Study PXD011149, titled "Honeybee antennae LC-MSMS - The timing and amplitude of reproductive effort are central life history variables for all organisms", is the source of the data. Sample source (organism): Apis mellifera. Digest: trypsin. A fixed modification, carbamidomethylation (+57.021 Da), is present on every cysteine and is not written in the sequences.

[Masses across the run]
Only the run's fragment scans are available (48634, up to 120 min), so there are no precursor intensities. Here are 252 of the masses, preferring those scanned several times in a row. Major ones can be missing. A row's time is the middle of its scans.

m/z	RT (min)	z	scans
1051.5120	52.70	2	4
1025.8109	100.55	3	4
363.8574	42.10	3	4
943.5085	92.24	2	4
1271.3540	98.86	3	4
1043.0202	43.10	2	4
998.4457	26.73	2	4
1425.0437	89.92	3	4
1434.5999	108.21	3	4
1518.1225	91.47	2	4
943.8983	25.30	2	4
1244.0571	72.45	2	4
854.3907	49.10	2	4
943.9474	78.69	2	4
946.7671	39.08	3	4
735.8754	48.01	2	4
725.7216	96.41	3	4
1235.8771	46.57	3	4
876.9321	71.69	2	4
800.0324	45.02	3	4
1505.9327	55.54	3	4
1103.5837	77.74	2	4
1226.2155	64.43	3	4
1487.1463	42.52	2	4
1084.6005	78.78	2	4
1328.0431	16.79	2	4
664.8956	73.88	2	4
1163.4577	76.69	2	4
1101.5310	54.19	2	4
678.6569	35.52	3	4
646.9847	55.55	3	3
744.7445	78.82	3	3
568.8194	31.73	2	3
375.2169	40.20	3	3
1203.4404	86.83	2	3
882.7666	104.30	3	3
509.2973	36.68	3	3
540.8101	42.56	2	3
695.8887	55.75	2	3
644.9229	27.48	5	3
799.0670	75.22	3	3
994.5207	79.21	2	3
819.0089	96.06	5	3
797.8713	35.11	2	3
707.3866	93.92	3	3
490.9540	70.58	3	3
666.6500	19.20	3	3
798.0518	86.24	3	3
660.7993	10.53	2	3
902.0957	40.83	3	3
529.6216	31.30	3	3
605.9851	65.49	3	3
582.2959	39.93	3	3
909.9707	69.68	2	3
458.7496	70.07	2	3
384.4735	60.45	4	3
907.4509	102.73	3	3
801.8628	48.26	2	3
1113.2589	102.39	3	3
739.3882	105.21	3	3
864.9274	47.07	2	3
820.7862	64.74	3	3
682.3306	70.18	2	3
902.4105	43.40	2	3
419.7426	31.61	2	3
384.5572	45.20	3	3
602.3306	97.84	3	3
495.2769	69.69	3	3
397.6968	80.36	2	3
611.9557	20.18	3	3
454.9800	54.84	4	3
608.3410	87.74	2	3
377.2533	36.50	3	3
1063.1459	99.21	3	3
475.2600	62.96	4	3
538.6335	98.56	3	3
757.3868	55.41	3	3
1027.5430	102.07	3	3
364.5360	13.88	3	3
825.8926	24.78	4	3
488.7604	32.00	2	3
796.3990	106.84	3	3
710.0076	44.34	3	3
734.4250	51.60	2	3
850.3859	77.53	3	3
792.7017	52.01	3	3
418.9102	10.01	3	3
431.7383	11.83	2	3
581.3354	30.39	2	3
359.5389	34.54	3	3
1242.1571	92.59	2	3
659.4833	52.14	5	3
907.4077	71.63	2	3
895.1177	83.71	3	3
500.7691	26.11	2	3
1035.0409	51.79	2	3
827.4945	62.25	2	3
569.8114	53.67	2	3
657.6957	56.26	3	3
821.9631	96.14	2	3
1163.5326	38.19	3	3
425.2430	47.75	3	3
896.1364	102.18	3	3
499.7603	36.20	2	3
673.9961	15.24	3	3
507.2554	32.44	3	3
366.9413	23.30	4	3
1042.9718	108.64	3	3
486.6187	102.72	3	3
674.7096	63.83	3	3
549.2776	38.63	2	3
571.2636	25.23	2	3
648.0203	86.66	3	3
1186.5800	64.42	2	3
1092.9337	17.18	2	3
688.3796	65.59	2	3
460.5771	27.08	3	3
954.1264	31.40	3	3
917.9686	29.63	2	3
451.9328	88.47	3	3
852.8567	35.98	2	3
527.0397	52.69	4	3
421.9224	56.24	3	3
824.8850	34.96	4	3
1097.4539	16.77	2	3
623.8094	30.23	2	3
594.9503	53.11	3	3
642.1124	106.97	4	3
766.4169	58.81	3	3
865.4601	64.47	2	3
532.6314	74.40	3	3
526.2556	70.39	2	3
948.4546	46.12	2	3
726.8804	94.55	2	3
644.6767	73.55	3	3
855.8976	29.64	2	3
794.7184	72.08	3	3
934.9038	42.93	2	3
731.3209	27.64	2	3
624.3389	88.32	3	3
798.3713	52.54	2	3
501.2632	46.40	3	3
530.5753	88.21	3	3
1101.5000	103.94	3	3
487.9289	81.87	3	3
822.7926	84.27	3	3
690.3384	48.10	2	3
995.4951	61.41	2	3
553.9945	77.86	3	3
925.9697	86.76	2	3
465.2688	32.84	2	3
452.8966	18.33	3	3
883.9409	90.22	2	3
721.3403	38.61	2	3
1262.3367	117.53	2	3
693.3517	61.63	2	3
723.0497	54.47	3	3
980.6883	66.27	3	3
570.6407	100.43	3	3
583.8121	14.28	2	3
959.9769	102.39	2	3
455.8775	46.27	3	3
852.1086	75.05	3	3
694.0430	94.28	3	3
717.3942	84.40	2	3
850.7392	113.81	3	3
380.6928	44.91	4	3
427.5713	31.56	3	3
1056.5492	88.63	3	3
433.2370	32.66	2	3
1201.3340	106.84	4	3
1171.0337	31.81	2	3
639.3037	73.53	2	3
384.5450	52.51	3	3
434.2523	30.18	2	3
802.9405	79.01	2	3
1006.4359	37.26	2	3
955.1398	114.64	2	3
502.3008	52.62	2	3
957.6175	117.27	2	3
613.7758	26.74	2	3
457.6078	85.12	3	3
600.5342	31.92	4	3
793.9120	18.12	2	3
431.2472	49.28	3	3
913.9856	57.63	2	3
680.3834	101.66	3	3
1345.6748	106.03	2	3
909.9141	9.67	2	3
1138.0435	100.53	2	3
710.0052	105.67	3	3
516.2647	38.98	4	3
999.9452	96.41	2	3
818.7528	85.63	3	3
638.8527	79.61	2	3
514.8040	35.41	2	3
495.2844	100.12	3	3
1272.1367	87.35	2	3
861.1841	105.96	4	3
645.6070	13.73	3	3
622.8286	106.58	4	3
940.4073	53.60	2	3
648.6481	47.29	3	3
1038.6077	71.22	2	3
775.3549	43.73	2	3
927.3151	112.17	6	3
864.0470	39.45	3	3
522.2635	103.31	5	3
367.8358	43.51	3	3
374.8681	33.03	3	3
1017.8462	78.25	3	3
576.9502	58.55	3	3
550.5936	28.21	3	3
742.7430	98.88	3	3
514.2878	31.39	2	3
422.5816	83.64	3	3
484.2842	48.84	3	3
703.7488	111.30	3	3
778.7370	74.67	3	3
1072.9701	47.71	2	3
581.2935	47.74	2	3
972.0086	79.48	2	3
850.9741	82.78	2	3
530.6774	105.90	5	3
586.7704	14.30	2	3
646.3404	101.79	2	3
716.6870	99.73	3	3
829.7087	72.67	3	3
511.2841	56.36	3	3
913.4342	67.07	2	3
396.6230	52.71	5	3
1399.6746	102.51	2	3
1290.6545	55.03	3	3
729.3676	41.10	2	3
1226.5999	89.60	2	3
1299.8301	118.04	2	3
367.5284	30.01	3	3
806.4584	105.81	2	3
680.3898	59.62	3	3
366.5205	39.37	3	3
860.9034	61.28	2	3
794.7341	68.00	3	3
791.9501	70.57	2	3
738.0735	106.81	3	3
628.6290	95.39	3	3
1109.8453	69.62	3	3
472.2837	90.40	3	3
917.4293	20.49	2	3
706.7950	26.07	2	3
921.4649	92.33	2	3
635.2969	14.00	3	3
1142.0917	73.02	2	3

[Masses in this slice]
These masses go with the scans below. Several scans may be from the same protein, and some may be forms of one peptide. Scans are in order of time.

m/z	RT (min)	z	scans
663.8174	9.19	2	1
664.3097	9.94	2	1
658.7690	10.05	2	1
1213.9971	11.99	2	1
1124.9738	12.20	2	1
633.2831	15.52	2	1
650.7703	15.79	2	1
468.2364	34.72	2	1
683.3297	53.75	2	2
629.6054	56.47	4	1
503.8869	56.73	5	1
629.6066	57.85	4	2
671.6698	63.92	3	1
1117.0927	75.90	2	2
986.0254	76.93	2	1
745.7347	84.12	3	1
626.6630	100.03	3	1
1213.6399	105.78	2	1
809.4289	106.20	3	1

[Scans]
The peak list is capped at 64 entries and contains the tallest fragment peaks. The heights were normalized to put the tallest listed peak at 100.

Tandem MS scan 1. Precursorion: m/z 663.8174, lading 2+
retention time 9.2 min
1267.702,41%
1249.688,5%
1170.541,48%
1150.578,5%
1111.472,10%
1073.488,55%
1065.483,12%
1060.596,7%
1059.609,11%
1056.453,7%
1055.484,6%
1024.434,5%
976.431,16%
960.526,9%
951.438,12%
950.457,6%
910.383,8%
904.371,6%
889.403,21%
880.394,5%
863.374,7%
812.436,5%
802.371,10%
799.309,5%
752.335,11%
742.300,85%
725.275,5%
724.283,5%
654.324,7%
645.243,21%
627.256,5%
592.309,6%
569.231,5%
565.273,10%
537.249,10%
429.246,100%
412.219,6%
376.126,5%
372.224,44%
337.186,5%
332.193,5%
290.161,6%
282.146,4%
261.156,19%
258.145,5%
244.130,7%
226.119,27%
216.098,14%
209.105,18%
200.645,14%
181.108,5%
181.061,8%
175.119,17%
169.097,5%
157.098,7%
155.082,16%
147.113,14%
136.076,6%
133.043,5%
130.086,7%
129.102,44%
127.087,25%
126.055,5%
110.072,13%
Candidate: VGPPSSGNSDPANK (secure)
Source protein: Ras-related protein Rab-1A (102654987, A0A7M7GSN5)
Fragment assignments: 127.087 (GP-CO internal), 129.102 (a2), 130.086 (y1-NH3), 147.113 (y1), 155.082 (GP internal), 157.098 (b2), 169.097 (PA internal), 244.130 (y2-NH3), 261.156 (y2), 282.146 (PPS internal), 332.193 (y3), 412.219 (y4-NH3), 429.246 (y4), 537.249 (y11^2), 802.371 (y8), 889.403 (y9), 976.431 (y10), 1055.484 (y11-H2O), 1056.453 (y11-NH3), 1073.488 (y11), 1170.541 (y12)
Probable co-eluting peptide: SQCAQCGYPQK [z=2] - 216.098 (b2), 372.224 (y3), 592.309 (y5), 880.394 (y7), 951.438 (y8), 1111.472 (y9)

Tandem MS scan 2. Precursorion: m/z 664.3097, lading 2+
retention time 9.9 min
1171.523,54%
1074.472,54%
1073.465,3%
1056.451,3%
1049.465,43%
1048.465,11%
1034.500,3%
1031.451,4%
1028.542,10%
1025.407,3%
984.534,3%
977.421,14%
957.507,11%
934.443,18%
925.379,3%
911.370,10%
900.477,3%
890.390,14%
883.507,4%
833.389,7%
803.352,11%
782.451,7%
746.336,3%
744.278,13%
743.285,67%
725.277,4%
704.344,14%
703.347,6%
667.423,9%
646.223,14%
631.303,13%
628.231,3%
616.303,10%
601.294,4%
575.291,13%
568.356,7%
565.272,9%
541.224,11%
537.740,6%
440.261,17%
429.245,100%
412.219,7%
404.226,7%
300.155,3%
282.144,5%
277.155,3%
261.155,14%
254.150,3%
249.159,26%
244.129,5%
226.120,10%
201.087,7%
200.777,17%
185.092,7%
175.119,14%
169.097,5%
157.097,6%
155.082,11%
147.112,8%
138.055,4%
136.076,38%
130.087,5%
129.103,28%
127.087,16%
Relative to scan 1, this peptide measures about 0.98 Da heavier. Shared peaks include scan 1's b2, y1, y2 and y4. Moved by the same mass, divided by the ion's charge: that scan's y8 to 803.352, y9 to 890.390, y10 to 977.421, y11 to 1074.472, y11^2 to 537.740.
Candidate: VGPPSSGN[+0.9840]SDPANK (secure)
Source protein: Ras-related protein Rab-1A (102654987, A0A7M7GSN5)
Fragment assignments: 127.087 (GP-CO internal), 129.103 (a2), 130.087 (y1-NH3), 147.112 (y1), 155.082 (GP internal), 157.097 (b2), 169.097 (PA internal), 185.092 (PS internal), 244.129 (y2-NH3), 254.150 (b3), 261.155 (y2), 282.144 (PPS internal), 412.219 (y4-NH3), 429.245 (y4), 537.740 (y11^2), 541.224 (PPSSGN[+0.9840] internal), 631.303 (y6), 746.336 (y7), 803.352 (y8), 890.390 (y9), 977.421 (y10), 1049.465 (b12-H2O), 1056.451 (y11-H2O), 1074.472 (y11), 1171.523 (y12)

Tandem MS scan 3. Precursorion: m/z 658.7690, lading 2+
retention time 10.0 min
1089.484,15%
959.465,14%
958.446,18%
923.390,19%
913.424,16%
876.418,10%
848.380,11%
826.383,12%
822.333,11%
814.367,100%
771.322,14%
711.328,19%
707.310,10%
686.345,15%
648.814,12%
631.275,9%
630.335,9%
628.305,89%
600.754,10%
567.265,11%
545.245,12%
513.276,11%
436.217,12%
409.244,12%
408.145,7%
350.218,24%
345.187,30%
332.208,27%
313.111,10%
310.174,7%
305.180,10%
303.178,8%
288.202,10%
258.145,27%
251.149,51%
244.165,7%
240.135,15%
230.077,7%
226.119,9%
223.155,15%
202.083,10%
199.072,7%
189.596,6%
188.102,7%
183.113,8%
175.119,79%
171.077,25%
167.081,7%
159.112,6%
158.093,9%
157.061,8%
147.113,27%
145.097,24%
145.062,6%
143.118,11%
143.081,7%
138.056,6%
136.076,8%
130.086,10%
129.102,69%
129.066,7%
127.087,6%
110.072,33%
Candidate: NSQTDGM[+15.9949]MMSAK (favoured); or NSQTDGMM[+15.9949]MSAK (outside chance)
The site of the modification is ambiguous.
Source protein: Protein yellow (724293, A0A7M7GX53)
Fragment assignments (first sequence): 129.102 (y1-H2O), 130.086 (y1-NH3), 147.113 (y1), 202.083 (b2), 305.180 (y3), 313.111 (b3-NH3), 436.217 (y4), 567.265 (y5), 771.322 (y7), 923.390 (y9-CH4SO)

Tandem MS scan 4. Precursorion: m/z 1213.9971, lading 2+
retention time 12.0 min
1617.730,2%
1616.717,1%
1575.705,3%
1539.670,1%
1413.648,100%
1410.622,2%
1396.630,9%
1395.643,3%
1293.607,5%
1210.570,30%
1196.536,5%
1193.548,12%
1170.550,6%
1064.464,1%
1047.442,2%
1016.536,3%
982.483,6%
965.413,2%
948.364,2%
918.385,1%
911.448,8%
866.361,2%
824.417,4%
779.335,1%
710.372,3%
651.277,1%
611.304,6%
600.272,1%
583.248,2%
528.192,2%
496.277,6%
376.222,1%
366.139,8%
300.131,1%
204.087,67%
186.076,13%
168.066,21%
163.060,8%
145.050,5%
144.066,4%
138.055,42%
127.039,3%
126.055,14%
Candidate: NN[+1216.4229]ASNVDSYVK (probable)
Source protein: Protein yellow (724293, A0A7M7GX53)
Fragment assignments: 138.055 (ox HexNAc fragment), 144.066 (ox HexNAc fragment), 168.066 (ox HexNAc-2H2O), 186.076 (ox HexNAc-H2O), 204.087 (ox HexNAc), 300.131 (b3), 366.139 (ox HexHexNAc), 496.277 (y4), 528.192 (ox Hex2HexNAc), 583.248 (b6-NH3), 600.272 (b6), 611.304 (y5), 710.372 (y6), 824.417 (y7), 911.448 (y8), 948.364 (b9-NH3), 982.483 (y9), 1047.442 (b10-NH3), 1064.464 (b10), 1210.570 (Y0), 1413.648 (Y1), 1616.717 (Y2), 1617.730 (Y2+i)

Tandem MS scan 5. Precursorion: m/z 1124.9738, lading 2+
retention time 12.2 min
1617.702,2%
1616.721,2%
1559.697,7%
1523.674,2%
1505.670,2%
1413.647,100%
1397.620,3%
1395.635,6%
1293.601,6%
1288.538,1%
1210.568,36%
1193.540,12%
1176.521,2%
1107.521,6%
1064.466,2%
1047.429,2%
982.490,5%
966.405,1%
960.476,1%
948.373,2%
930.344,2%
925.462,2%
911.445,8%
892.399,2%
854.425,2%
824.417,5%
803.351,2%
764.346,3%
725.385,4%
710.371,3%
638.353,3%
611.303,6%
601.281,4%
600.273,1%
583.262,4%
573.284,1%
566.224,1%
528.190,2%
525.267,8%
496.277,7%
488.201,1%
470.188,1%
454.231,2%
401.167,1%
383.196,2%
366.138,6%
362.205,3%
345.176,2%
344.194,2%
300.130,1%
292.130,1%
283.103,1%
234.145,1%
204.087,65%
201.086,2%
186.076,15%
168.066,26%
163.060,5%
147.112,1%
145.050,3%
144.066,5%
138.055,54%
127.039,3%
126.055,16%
Candidate: NN[+1038.3751]ASNVDSYVK (probable)
Source protein: Protein yellow (724293, A0A7M7GX53)
Fragment assignments: 138.055 (ox HexNAc fragment), 144.066 (ox HexNAc fragment), 147.112 (y1), 168.066 (ox HexNAc-2H2O), 186.076 (ox HexNAc-H2O), 204.087 (ox HexNAc), 283.103 (b3-NH3), 300.130 (b3), 366.138 (ox HexHexNAc), 496.277 (y4), 528.190 (ox Hex2HexNAc), 600.273 (b6), 611.303 (y5), 710.371 (y6), 824.417 (y7), 911.445 (y8), 948.373 (b9-NH3), 982.490 (y9), 1047.429 (b10-NH3), 1064.466 (b10), 1210.568 (Y0), 1413.647 (Y1), 1559.697 (Y1+Fuc), 1616.721 (Y2)

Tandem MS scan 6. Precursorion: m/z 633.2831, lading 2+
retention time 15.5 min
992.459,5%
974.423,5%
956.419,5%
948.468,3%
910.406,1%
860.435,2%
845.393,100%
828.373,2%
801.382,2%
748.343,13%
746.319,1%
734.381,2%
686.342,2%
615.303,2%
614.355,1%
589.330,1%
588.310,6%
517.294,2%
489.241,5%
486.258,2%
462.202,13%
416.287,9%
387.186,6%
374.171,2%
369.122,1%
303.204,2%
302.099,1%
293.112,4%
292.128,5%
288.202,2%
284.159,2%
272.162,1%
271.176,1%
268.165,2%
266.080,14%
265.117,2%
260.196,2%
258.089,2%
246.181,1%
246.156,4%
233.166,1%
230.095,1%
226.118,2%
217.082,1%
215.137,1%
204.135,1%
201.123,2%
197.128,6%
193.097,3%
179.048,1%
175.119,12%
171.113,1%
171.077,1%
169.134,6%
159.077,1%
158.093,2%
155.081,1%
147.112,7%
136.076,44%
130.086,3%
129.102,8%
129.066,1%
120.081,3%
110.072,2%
Candidate: AGYEPCVNEAR (secure)
Source protein: Aminopeptidase N (409077, A0A7M7TEV3)
Fragment assignments: 129.066 (b2), 136.076 (imm(Y)), 158.093 (y1-NH3), 175.119 (y1), 230.095 (PC-CO internal), 246.156 (y2), 258.089 (PC internal), 265.117 (YE-CO internal), 292.128 (b3), 293.112 (YE internal), 489.241 (y4), 588.310 (y5), 748.343 (y6), 828.373 (y7-NH3), 845.393 (y7), 956.419 (y8-H2O)

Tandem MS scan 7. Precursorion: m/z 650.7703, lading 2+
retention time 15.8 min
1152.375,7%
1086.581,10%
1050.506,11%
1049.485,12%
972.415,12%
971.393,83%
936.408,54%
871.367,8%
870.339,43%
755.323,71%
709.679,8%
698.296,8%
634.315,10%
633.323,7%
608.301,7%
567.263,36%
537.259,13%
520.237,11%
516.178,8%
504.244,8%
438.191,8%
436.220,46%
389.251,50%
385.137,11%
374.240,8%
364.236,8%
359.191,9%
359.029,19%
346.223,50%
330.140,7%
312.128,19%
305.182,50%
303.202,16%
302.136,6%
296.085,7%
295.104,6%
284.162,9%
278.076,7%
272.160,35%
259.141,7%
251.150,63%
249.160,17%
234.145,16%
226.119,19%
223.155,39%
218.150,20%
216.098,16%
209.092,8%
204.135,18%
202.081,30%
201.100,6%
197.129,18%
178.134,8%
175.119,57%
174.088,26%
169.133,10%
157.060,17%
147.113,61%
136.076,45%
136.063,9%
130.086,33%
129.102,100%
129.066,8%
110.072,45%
Candidate: NSQTDGMMMSAK (secure)
Source protein: Protein yellow (724293, A0A7M7GX53)
Fragment assignments: 129.102 (y1-H2O), 130.086 (y1-NH3), 147.113 (y1), 174.088 (a2), 202.081 (b2), 218.150 (y2), 305.182 (y3), 312.128 (b3-H2O), 330.140 (b3), 436.220 (y4), 567.263 (y5), 698.296 (y6), 755.323 (y7), 870.339 (y8), 971.393 (y9)

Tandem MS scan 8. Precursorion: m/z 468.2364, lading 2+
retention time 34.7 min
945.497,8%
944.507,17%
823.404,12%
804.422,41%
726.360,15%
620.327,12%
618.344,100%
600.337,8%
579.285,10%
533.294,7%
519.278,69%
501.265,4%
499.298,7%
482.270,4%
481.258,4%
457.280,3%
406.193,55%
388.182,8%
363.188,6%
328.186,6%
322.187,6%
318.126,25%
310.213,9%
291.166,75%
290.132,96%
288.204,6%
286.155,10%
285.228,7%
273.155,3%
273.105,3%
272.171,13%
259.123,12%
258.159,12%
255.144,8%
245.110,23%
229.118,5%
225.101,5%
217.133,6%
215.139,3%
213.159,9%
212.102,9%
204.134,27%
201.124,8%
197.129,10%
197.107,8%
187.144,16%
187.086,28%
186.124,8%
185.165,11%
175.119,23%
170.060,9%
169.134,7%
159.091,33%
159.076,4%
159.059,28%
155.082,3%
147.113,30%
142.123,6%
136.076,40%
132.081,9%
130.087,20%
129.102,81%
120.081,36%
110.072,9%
Candidate: MWVLDSGK (secure)
Source protein: Protein yellow (724293, A0A7M7GX53)
Fragment assignments: 129.102 (y1-H2O), 130.087 (y1-NH3), 147.113 (y1), 159.091 (imm(W)), 185.165 (VL-CO internal), 186.124 (y2-H2O), 201.124 (LD-CO internal), 204.134 (y2), 213.159 (VL internal), 229.118 (LD internal), 258.159 (WV-CO internal), 273.155 (y3-H2O), 286.155 (WV internal), 290.132 (a2), 291.166 (y3), 318.126 (b2), 328.186 (VLD internal), 388.182 (y4-H2O), 406.193 (y4), 501.265 (y5-H2O), 519.278 (y5), 600.337 (y6-H2O), 618.344 (y6), 804.422 (y7)

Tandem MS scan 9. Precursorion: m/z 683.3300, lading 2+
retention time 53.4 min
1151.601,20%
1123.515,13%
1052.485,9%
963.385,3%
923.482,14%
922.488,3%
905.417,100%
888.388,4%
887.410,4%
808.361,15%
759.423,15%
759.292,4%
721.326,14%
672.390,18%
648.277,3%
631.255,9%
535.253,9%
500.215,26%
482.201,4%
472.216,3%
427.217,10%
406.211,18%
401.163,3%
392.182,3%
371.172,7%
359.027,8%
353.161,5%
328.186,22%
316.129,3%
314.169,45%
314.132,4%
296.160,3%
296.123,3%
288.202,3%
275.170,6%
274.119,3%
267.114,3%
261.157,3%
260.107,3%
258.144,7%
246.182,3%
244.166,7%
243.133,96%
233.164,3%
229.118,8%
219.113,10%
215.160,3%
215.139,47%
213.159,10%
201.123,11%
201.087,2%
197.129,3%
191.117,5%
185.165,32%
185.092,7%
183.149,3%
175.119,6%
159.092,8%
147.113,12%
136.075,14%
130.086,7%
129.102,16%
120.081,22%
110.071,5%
Candidate: LEAFPSWEMQK (secure)
Source protein: Protein yellow (724293, A0A7M7GX53)
Fragment assignments: 120.081 (imm(F)), 129.102 (y1-H2O), 130.086 (y1-NH3), 147.113 (y1), 159.092 (imm(W)), 185.092 (PS internal), 191.117 (AF-CO internal), 201.087 (EA internal), 215.139 (a2), 219.113 (AF internal), 243.133 (b2), 258.144 (y2-NH3), 260.107 (MQ internal), 274.119 (SW internal), 275.170 (y2), 296.160 (b3-H2O), 314.169 (b3), 316.129 (WE internal), 353.161 (PSW-H2O internal), 371.172 (PSW internal), 406.211 (y3), 500.215 (PSWE internal), 535.253 (y4), 631.255 (PSWEM internal), 721.326 (y5), 808.361 (y6), 887.410 (y7-H2O), 888.388 (y7-NH3), 905.417 (y7), 1052.485 (y8), 1123.515 (y9)
Probable co-eluting peptide: VIDLYSPSEIVK [z=2] - 213.159 (b2), 246.182 (y2), 328.186 (b3), 672.390 (y6), 759.423 (y7), 922.488 (y8)

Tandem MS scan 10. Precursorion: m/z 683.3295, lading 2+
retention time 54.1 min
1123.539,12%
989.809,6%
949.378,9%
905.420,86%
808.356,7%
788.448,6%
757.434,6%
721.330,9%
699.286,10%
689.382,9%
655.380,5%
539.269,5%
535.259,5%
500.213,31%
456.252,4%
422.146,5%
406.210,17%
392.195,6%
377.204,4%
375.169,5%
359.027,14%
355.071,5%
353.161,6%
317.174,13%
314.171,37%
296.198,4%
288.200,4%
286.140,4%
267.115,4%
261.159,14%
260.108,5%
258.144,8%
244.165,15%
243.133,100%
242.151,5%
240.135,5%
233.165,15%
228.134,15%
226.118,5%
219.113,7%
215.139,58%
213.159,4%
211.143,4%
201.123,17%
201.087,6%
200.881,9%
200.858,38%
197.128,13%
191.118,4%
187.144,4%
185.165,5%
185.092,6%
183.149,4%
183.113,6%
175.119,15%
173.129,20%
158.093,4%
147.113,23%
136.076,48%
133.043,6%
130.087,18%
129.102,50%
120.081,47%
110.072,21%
Same precursor as scan 9. Shared peaks include scan 9's b3, y1, y3, y4, y5, y6, y7 and y9.
Candidate: LEAFPSWEMQK (secure)
Source protein: Protein yellow (724293, A0A7M7GX53)
Fragment assignments: 120.081 (imm(F)), 129.102 (y1-H2O), 130.087 (y1-NH3), 147.113 (y1), 185.092 (PS internal), 191.118 (AF-CO internal), 201.087 (EA internal), 215.139 (a2), 219.113 (AF internal), 243.133 (b2), 258.144 (y2-NH3), 260.108 (MQ internal), 314.171 (b3), 406.210 (y3), 500.213 (PSWE internal), 535.259 (y4), 721.330 (y5), 808.356 (y6), 905.420 (y7), 1123.539 (y9)

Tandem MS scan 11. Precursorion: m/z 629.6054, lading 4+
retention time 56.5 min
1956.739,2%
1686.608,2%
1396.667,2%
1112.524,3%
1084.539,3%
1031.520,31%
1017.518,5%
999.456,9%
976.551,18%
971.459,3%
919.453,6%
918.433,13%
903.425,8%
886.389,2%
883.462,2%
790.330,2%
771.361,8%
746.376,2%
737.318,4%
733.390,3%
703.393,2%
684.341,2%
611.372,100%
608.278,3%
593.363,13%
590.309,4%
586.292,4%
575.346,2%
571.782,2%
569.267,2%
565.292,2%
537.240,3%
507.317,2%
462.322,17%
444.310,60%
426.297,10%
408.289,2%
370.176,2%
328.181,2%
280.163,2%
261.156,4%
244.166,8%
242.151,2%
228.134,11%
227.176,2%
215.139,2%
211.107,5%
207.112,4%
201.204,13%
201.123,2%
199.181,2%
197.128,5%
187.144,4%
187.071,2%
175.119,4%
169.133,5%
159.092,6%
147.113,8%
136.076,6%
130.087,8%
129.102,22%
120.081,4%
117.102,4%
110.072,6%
Candidate: WKDGVPVTLGVTSAKPVNHITAPK (uncertain)
Source protein: Protein yellow (724293, A0A7M7GX53), if the peptide is right
Fragment assignments: 110.072 (imm(H)), 129.102 (y1-H2O), 130.087 (y1-NH3), 147.113 (y1), 159.092 (imm(W)), 244.166 (y2), 569.267 (b5-NH3), 586.292 (b5), 883.462 (b8), 976.551 (y9)
Probable co-eluting peptide: HNDAVAEMGEQIDTLNK [z=3] - 261.156 (y2), 537.240 (b5), 590.309 (y5), 608.278 (b6), 703.393 (y6), 737.318 (b7), 1017.518 (y9)

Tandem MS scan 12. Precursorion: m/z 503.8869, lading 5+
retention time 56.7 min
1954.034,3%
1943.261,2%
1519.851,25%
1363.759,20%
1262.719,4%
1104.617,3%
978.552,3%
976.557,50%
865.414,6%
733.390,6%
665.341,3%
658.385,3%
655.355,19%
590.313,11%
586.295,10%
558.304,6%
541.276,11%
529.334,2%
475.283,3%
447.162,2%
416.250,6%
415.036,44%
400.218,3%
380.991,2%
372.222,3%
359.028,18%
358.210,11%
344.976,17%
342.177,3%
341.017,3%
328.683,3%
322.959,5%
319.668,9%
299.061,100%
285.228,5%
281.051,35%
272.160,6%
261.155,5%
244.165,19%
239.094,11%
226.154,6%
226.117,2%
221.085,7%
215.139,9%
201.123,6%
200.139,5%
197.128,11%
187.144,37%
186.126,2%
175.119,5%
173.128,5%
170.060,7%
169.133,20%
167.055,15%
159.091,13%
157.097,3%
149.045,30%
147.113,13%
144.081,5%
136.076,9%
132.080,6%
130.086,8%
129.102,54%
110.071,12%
Candidate: WKDGVPVTLGVTSAKPVNHITAPK (probable)
Source protein: Protein yellow (724293, A0A7M7GX53)
Fragment assignments: 110.071 (imm(H)), 129.102 (y1-H2O), 130.086 (y1-NH3), 147.113 (y1), 159.091 (imm(W)), 226.154 (y2-H2O), 244.165 (y2), 272.160 (TLG internal), 342.177 (b6^2), 400.218 (KDGV internal), 416.250 (y4), 529.334 (y5), 558.304 (a5), 586.295 (b5), 665.341 (b6-H2O), 976.557 (y9), 1262.719 (y12), 1363.759 (y13), 1519.851 (y15)

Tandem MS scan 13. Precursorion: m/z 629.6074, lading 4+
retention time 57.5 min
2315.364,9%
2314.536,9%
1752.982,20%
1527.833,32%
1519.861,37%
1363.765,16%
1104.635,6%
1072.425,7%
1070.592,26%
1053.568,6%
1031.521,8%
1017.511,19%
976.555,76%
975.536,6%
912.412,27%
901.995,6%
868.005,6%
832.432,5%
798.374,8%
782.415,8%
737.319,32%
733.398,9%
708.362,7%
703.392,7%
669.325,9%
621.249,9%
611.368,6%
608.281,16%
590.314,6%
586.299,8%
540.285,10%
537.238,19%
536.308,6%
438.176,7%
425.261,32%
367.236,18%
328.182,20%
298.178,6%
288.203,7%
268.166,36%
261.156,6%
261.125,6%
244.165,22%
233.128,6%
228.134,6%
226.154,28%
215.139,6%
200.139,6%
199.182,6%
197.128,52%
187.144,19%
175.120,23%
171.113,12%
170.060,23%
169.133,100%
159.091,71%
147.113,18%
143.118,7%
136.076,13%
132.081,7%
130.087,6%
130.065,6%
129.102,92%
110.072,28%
Same neutral mass as scan 12, in a different charge state. Recurring here: that scan's b5, y1, y2, y9, y13 and y15.
Candidate: WKDGVPVTLGVTSAKPVNHITAPK (probable)
Source protein: Protein yellow (724293, A0A7M7GX53)
Fragment assignments: 110.072 (imm(H)), 129.102 (y1-H2O), 130.087 (y1-NH3), 147.113 (y1), 159.091 (imm(W)), 226.154 (y2-H2O), 244.165 (y2), 298.178 (y3-NH3), 586.299 (b5), 782.415 (b7), 976.555 (y9), 1053.568 (b10), 1104.635 (y10), 1363.765 (y13), 1519.861 (y15)

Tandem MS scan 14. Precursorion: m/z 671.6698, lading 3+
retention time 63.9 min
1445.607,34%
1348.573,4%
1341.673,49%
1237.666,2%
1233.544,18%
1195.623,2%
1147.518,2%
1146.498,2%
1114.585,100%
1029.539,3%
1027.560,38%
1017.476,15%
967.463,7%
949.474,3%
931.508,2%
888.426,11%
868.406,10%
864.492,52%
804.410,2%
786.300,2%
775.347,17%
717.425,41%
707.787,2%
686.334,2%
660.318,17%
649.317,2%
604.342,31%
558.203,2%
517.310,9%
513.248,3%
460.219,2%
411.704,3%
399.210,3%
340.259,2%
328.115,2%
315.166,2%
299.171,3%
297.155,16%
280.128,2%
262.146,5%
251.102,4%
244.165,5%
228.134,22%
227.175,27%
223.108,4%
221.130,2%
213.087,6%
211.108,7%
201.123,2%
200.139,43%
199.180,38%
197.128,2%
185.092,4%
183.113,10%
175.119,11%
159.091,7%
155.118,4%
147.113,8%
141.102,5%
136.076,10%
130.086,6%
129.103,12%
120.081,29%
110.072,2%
Candidate: ILIIDPDSEELDFNHSR (secure)
Source protein: Dynein axonemal assembly factor 1 homolog (LOC413165, A0A7M7L3K1)
Fragment assignments: 110.072 (imm(H)), 120.081 (imm(F)), 175.119 (y1), 199.180 (a2), 227.175 (b2), 262.146 (y2), 328.115 (DPD internal), 340.259 (b3), 399.210 (y3), 513.248 (y4), 558.203 (PDSEE internal), 660.318 (y5), 775.347 (y6), 888.426 (y7), 1017.476 (y8), 1146.498 (y9), 1233.544 (y10), 1348.573 (y11), 1445.607 (y12)

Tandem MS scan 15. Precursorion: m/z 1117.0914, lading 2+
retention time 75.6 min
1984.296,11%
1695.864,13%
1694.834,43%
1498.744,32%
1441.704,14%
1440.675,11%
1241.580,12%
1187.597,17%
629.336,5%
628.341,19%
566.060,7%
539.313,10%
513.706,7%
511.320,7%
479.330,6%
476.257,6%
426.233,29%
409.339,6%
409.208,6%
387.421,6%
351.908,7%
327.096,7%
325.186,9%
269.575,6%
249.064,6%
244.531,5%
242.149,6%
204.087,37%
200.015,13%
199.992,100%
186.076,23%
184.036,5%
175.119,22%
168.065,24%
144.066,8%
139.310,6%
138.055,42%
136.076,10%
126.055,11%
Candidate: TPINIPVPVDGIALSPASSNDR (uncertain)
Source protein: Protein yellow (724293, A0A7M7GX53), if the peptide is right
Fragment assignments: 175.119 (y1), 409.208 (b4-NH3), 426.233 (b4), 511.320 (a5), 539.313 (b5), 1187.597 (y12), 1498.744 (y15)

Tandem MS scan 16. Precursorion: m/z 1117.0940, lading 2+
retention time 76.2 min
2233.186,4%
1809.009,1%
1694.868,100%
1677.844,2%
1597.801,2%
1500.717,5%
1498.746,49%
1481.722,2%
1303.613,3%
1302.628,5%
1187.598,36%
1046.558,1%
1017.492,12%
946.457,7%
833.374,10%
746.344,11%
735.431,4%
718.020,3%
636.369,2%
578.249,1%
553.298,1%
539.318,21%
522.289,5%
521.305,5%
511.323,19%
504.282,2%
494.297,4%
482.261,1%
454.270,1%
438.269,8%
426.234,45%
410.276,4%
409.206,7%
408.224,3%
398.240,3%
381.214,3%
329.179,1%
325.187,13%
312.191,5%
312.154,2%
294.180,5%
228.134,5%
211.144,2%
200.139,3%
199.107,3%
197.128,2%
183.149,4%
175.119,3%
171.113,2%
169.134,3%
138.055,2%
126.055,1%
Candidate: TPINIPVPVDGIALSPASSNDR (secure)
Source protein: Protein yellow (724293, A0A7M7GX53)
Fragment assignments: 169.134 (PV-CO internal), 171.113 (a2), 175.119 (y1), 183.149 (PI-CO internal), 197.128 (PV internal), 199.107 (b2), 200.139 (IN-CO internal), 211.144 (PI internal), 228.134 (IN internal), 294.180 (b3-H2O), 312.154 (PVD internal), 312.191 (b3), 325.187 (PIN internal), 398.240 (a4), 408.224 (b4-H2O), 409.206 (b4-NH3), 426.234 (b4), 438.269 (PINI internal), 482.261 (PVDGI internal), 511.323 (a5), 521.305 (b5-H2O), 522.289 (b5-NH3), 539.318 (b5), 553.298 (PVDGIA internal), 578.249 (y5), 636.369 (b6), 746.344 (y7), 833.374 (y8), 946.457 (y9), 1017.492 (y10), 1187.598 (y12), 1302.628 (y13), 1481.722 (y15-NH3), 1498.746 (y15), 1677.844 (y17-NH3), 1694.868 (y17), 2233.186 (parent)

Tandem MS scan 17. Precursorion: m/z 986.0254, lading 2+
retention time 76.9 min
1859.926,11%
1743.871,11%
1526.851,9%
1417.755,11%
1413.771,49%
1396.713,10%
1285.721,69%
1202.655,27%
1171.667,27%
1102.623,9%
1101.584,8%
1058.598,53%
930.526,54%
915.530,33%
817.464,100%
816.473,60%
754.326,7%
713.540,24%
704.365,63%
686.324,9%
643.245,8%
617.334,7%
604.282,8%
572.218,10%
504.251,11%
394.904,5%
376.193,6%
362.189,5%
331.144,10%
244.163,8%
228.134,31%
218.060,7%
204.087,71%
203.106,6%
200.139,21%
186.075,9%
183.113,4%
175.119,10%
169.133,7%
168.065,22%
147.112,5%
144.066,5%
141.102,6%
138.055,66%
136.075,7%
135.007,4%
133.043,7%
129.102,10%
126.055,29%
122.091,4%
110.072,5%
Candidate: NLGCLQNLQLLSLQSNR (secure)
Source protein: Dynein axonemal assembly factor 1 homolog (LOC413165, A0A7M7L3K1)
Fragment assignments: 133.043 (imm(C(cam))), 175.119 (y1), 200.139 (a2), 218.060 (GC internal), 228.134 (b2), 331.144 (LGC internal), 376.193 (y3), 504.251 (y4), 617.334 (y5), 686.324 (b6), 704.365 (y6), 817.464 (y7), 930.526 (y8), 1058.598 (y9), 1171.667 (y10), 1285.721 (y11), 1413.771 (y12), 1526.851 (y13)

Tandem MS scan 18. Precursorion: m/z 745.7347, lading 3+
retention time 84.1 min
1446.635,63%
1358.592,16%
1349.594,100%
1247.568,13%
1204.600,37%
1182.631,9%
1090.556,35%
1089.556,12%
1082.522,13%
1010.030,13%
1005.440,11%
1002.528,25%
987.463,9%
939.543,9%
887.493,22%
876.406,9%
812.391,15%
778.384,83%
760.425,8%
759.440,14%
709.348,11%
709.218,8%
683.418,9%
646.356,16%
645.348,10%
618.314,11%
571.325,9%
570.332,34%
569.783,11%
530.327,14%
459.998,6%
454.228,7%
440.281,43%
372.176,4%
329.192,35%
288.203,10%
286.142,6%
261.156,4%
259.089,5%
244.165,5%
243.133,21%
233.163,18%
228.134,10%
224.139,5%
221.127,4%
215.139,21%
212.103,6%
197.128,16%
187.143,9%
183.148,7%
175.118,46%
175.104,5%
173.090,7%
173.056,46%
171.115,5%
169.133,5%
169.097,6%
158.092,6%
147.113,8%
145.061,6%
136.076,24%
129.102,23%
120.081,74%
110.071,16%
Candidate: FPAVGEPNLQATAQQLGLAPGR (probable)
Source protein: protein O-GlcNAc transferase (LOC551425, A0A7M7R9W3)
Fragment assignments: 120.081 (imm(F)), 158.092 (y1-NH3), 175.118 (y1), 228.134 (AVG internal), 329.192 (y3), 454.228 (EPNL internal), 570.332 (y6), 683.418 (y7), 760.425 (y15-H2O^2), 812.391 (b8), 939.543 (y9)

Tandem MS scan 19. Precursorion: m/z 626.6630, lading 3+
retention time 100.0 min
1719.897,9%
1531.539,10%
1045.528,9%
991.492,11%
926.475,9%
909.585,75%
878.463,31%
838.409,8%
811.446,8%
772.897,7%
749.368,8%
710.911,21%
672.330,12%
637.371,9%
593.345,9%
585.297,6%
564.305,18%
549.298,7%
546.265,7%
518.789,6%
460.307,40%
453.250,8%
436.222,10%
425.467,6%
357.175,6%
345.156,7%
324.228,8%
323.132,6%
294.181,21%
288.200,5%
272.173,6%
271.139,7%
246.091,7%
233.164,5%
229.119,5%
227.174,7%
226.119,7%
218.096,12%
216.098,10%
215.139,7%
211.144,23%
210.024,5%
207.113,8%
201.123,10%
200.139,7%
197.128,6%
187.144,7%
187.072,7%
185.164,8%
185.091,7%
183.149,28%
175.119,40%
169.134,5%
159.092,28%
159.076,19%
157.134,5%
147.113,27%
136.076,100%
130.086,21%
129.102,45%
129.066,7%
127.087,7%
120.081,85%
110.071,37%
Candidate: QNPLLAEAYSNLGNVFK (probable)
Source protein: protein O-GlcNAc transferase (LOC551425, A0A7M7R9W3)
Fragment assignments: 120.081 (imm(F)), 129.102 (y1-H2O), 130.086 (y1-NH3), 136.076 (imm(Y)), 147.113 (y1), 197.128 (y3^2), 271.139 (GNV internal), 294.181 (y2), 323.132 (b3-NH3), 324.228 (PLL internal), 436.222 (b4-NH3), 453.250 (b4), 549.298 (b5-NH3), 564.305 (y5), 637.371 (b6), 749.368 (b7-NH3), 878.463 (y8)

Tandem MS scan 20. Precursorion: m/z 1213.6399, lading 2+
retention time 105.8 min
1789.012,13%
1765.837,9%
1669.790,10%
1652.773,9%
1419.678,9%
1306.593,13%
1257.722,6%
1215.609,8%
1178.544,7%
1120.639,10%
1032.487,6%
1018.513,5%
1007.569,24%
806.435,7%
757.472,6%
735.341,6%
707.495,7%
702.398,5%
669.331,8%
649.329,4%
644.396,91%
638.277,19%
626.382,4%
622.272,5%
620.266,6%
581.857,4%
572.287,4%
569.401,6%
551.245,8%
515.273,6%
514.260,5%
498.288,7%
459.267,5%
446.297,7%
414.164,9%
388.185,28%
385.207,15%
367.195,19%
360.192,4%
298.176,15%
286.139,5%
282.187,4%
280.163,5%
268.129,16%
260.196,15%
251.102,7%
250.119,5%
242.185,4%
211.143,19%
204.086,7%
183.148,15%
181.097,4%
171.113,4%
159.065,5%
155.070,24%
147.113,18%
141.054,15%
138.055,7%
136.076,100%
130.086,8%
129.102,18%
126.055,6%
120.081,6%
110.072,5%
Candidate: [-17.0265]-QIYYSPLSSFHLYSIPTSVLK (secure)
Source protein: Protein yellow (724293, A0A7M7GX53)
Fragment assignments: 110.072 (imm(H)), 120.081 (imm(F)), 129.102 (y1-H2O), 130.086 (y1-NH3), 136.076 (imm(Y)), 147.113 (y1), 183.148 (PL-CO internal), 211.143 (PL internal), 242.185 (y2-H2O), 251.102 (YS internal), 260.196 (y2), 268.129 (PTS-H2O internal), 280.163 (SPL-H2O internal), 286.139 (PTS internal), 298.176 (SPL internal), 360.192 (a3), 385.207 (SPLS internal), 388.185 (b3), 414.164 (YYS internal), 446.297 (y4), 498.288 (PTSVL internal), 551.245 (b4), 620.266 (b5-H2O), 626.382 (y6-H2O), 638.277 (b5), 644.396 (y6), 669.331 (PLSSFH internal), 735.341 (b6), 757.472 (y7), 1007.569 (y9), 1120.639 (y10), 1257.722 (y11), 1306.593 (b11), 1419.678 (b12), 1652.773 (b14-NH3), 1669.790 (b14), 1765.837 (b15-NH3), 1789.012 (y16)

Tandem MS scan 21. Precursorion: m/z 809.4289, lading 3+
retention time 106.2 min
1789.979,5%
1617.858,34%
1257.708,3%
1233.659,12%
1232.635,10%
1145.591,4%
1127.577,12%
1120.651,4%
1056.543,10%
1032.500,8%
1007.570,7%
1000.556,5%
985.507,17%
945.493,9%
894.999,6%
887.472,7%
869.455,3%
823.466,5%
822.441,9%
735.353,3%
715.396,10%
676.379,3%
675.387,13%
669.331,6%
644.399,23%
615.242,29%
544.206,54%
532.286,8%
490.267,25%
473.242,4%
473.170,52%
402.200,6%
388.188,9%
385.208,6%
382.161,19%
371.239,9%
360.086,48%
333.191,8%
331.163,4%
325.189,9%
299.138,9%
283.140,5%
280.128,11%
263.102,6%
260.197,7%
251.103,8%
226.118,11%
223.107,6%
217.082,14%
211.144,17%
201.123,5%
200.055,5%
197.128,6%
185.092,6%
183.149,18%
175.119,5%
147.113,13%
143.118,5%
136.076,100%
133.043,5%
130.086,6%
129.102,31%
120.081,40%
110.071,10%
Same neutral mass as scan 20, at another charge and at about the same time. The peaks in common include scan 20's b3, y1, y2, y6, y9, y10 and y11.
Candidate: [-17.0265]-QIYYSPLSSFHLYSIPTSVLK (probable)
Source protein: Protein yellow (724293, A0A7M7GX53)
Fragment assignments: 110.071 (imm(H)), 120.081 (imm(F)), 129.102 (y1-H2O), 130.086 (y1-NH3), 136.076 (imm(Y)), 147.113 (y1), 197.128 (a2), 260.197 (y2), 385.208 (SPLS internal), 388.188 (b3), 644.399 (y6), 669.331 (PLSSFH internal), 894.999 (y16^2), 1007.570 (y9), 1120.651 (y10), 1257.708 (y11)

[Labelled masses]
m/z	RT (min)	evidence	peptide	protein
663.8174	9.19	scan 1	VGPPSSGNSDPANK	Ras-related protein Rab-1A (A0A7M7GSN5)
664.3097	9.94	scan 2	VGPPSSGN[+0.9840]SDPANK	Ras-related protein Rab-1A (A0A7M7GSN5)
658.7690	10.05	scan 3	NSQTDGM[+15.9949]MMSAK (site uncertain)	Protein yellow (A0A7M7GX53)
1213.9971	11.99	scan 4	NN[+1216.4229]ASNVDSYVK	Protein yellow (A0A7M7GX53)
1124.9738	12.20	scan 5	NN[+1038.3751]ASNVDSYVK	Protein yellow (A0A7M7GX53)
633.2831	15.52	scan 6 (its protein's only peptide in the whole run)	AGYEPCVNEAR	Aminopeptidase N (A0A7M7TEV3) (rests on one peptide)
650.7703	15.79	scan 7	NSQTDGMMMSAK	Protein yellow (A0A7M7GX53)
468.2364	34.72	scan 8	MWVLDSGK	Protein yellow (A0A7M7GX53)
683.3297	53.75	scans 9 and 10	LEAFPSWEMQK	Protein yellow (A0A7M7GX53)
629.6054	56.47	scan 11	WKDGVPVTLGVTSAKPVNHITAPK (uncertain)	Protein yellow (A0A7M7GX53), if the peptide is right
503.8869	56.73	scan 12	WKDGVPVTLGVTSAKPVNHITAPK	Protein yellow (A0A7M7GX53)
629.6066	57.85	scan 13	WKDGVPVTLGVTSAKPVNHITAPK	Protein yellow (A0A7M7GX53)
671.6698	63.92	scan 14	ILIIDPDSEELDFNHSR	Dynein axonemal assembly factor 1 homolog (A0A7M7L3K1)
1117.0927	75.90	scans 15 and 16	TPINIPVPVDGIALSPASSNDR	Protein yellow (A0A7M7GX53)
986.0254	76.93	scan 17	NLGCLQNLQLLSLQSNR	Dynein axonemal assembly factor 1 homolog (A0A7M7L3K1)
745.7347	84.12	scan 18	FPAVGEPNLQATAQQLGLAPGR	protein O-GlcNAc transferase (A0A7M7R9W3)
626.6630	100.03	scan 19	QNPLLAEAYSNLGNVFK	protein O-GlcNAc transferase (A0A7M7R9W3)
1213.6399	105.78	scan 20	[-17.0265]-QIYYSPLSSFHLYSIPTSVLK	Protein yellow (A0A7M7GX53)
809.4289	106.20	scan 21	[-17.0265]-QIYYSPLSSFHLYSIPTSVLK	Protein yellow (A0A7M7GX53)

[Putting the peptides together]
- Scans 3, 4, 5, 7, 8, 9, 10, 12, 13, 16, 20 and 21: 7 peptides of Protein yellow (724293, A0A7M7GX53). These scans cover residues 72-106, 127-134, 236-289 and 295-306 of its 431 residues. Scans 11 and 15 may belong here too.
- Scans 14 and 17: 2 peptides of Dynein axonemal assembly factor 1 homolog (LOC413165, A0A7M7L3K1). These scans cover residues 30-46 and 184-200 of its 318 residues.
- Scans 18 and 19: 2 peptides of protein O-GlcNAc transferase (LOC551425, A0A7M7R9W3). These scans cover residues 133-149 and 921-942 of its 1095 residues.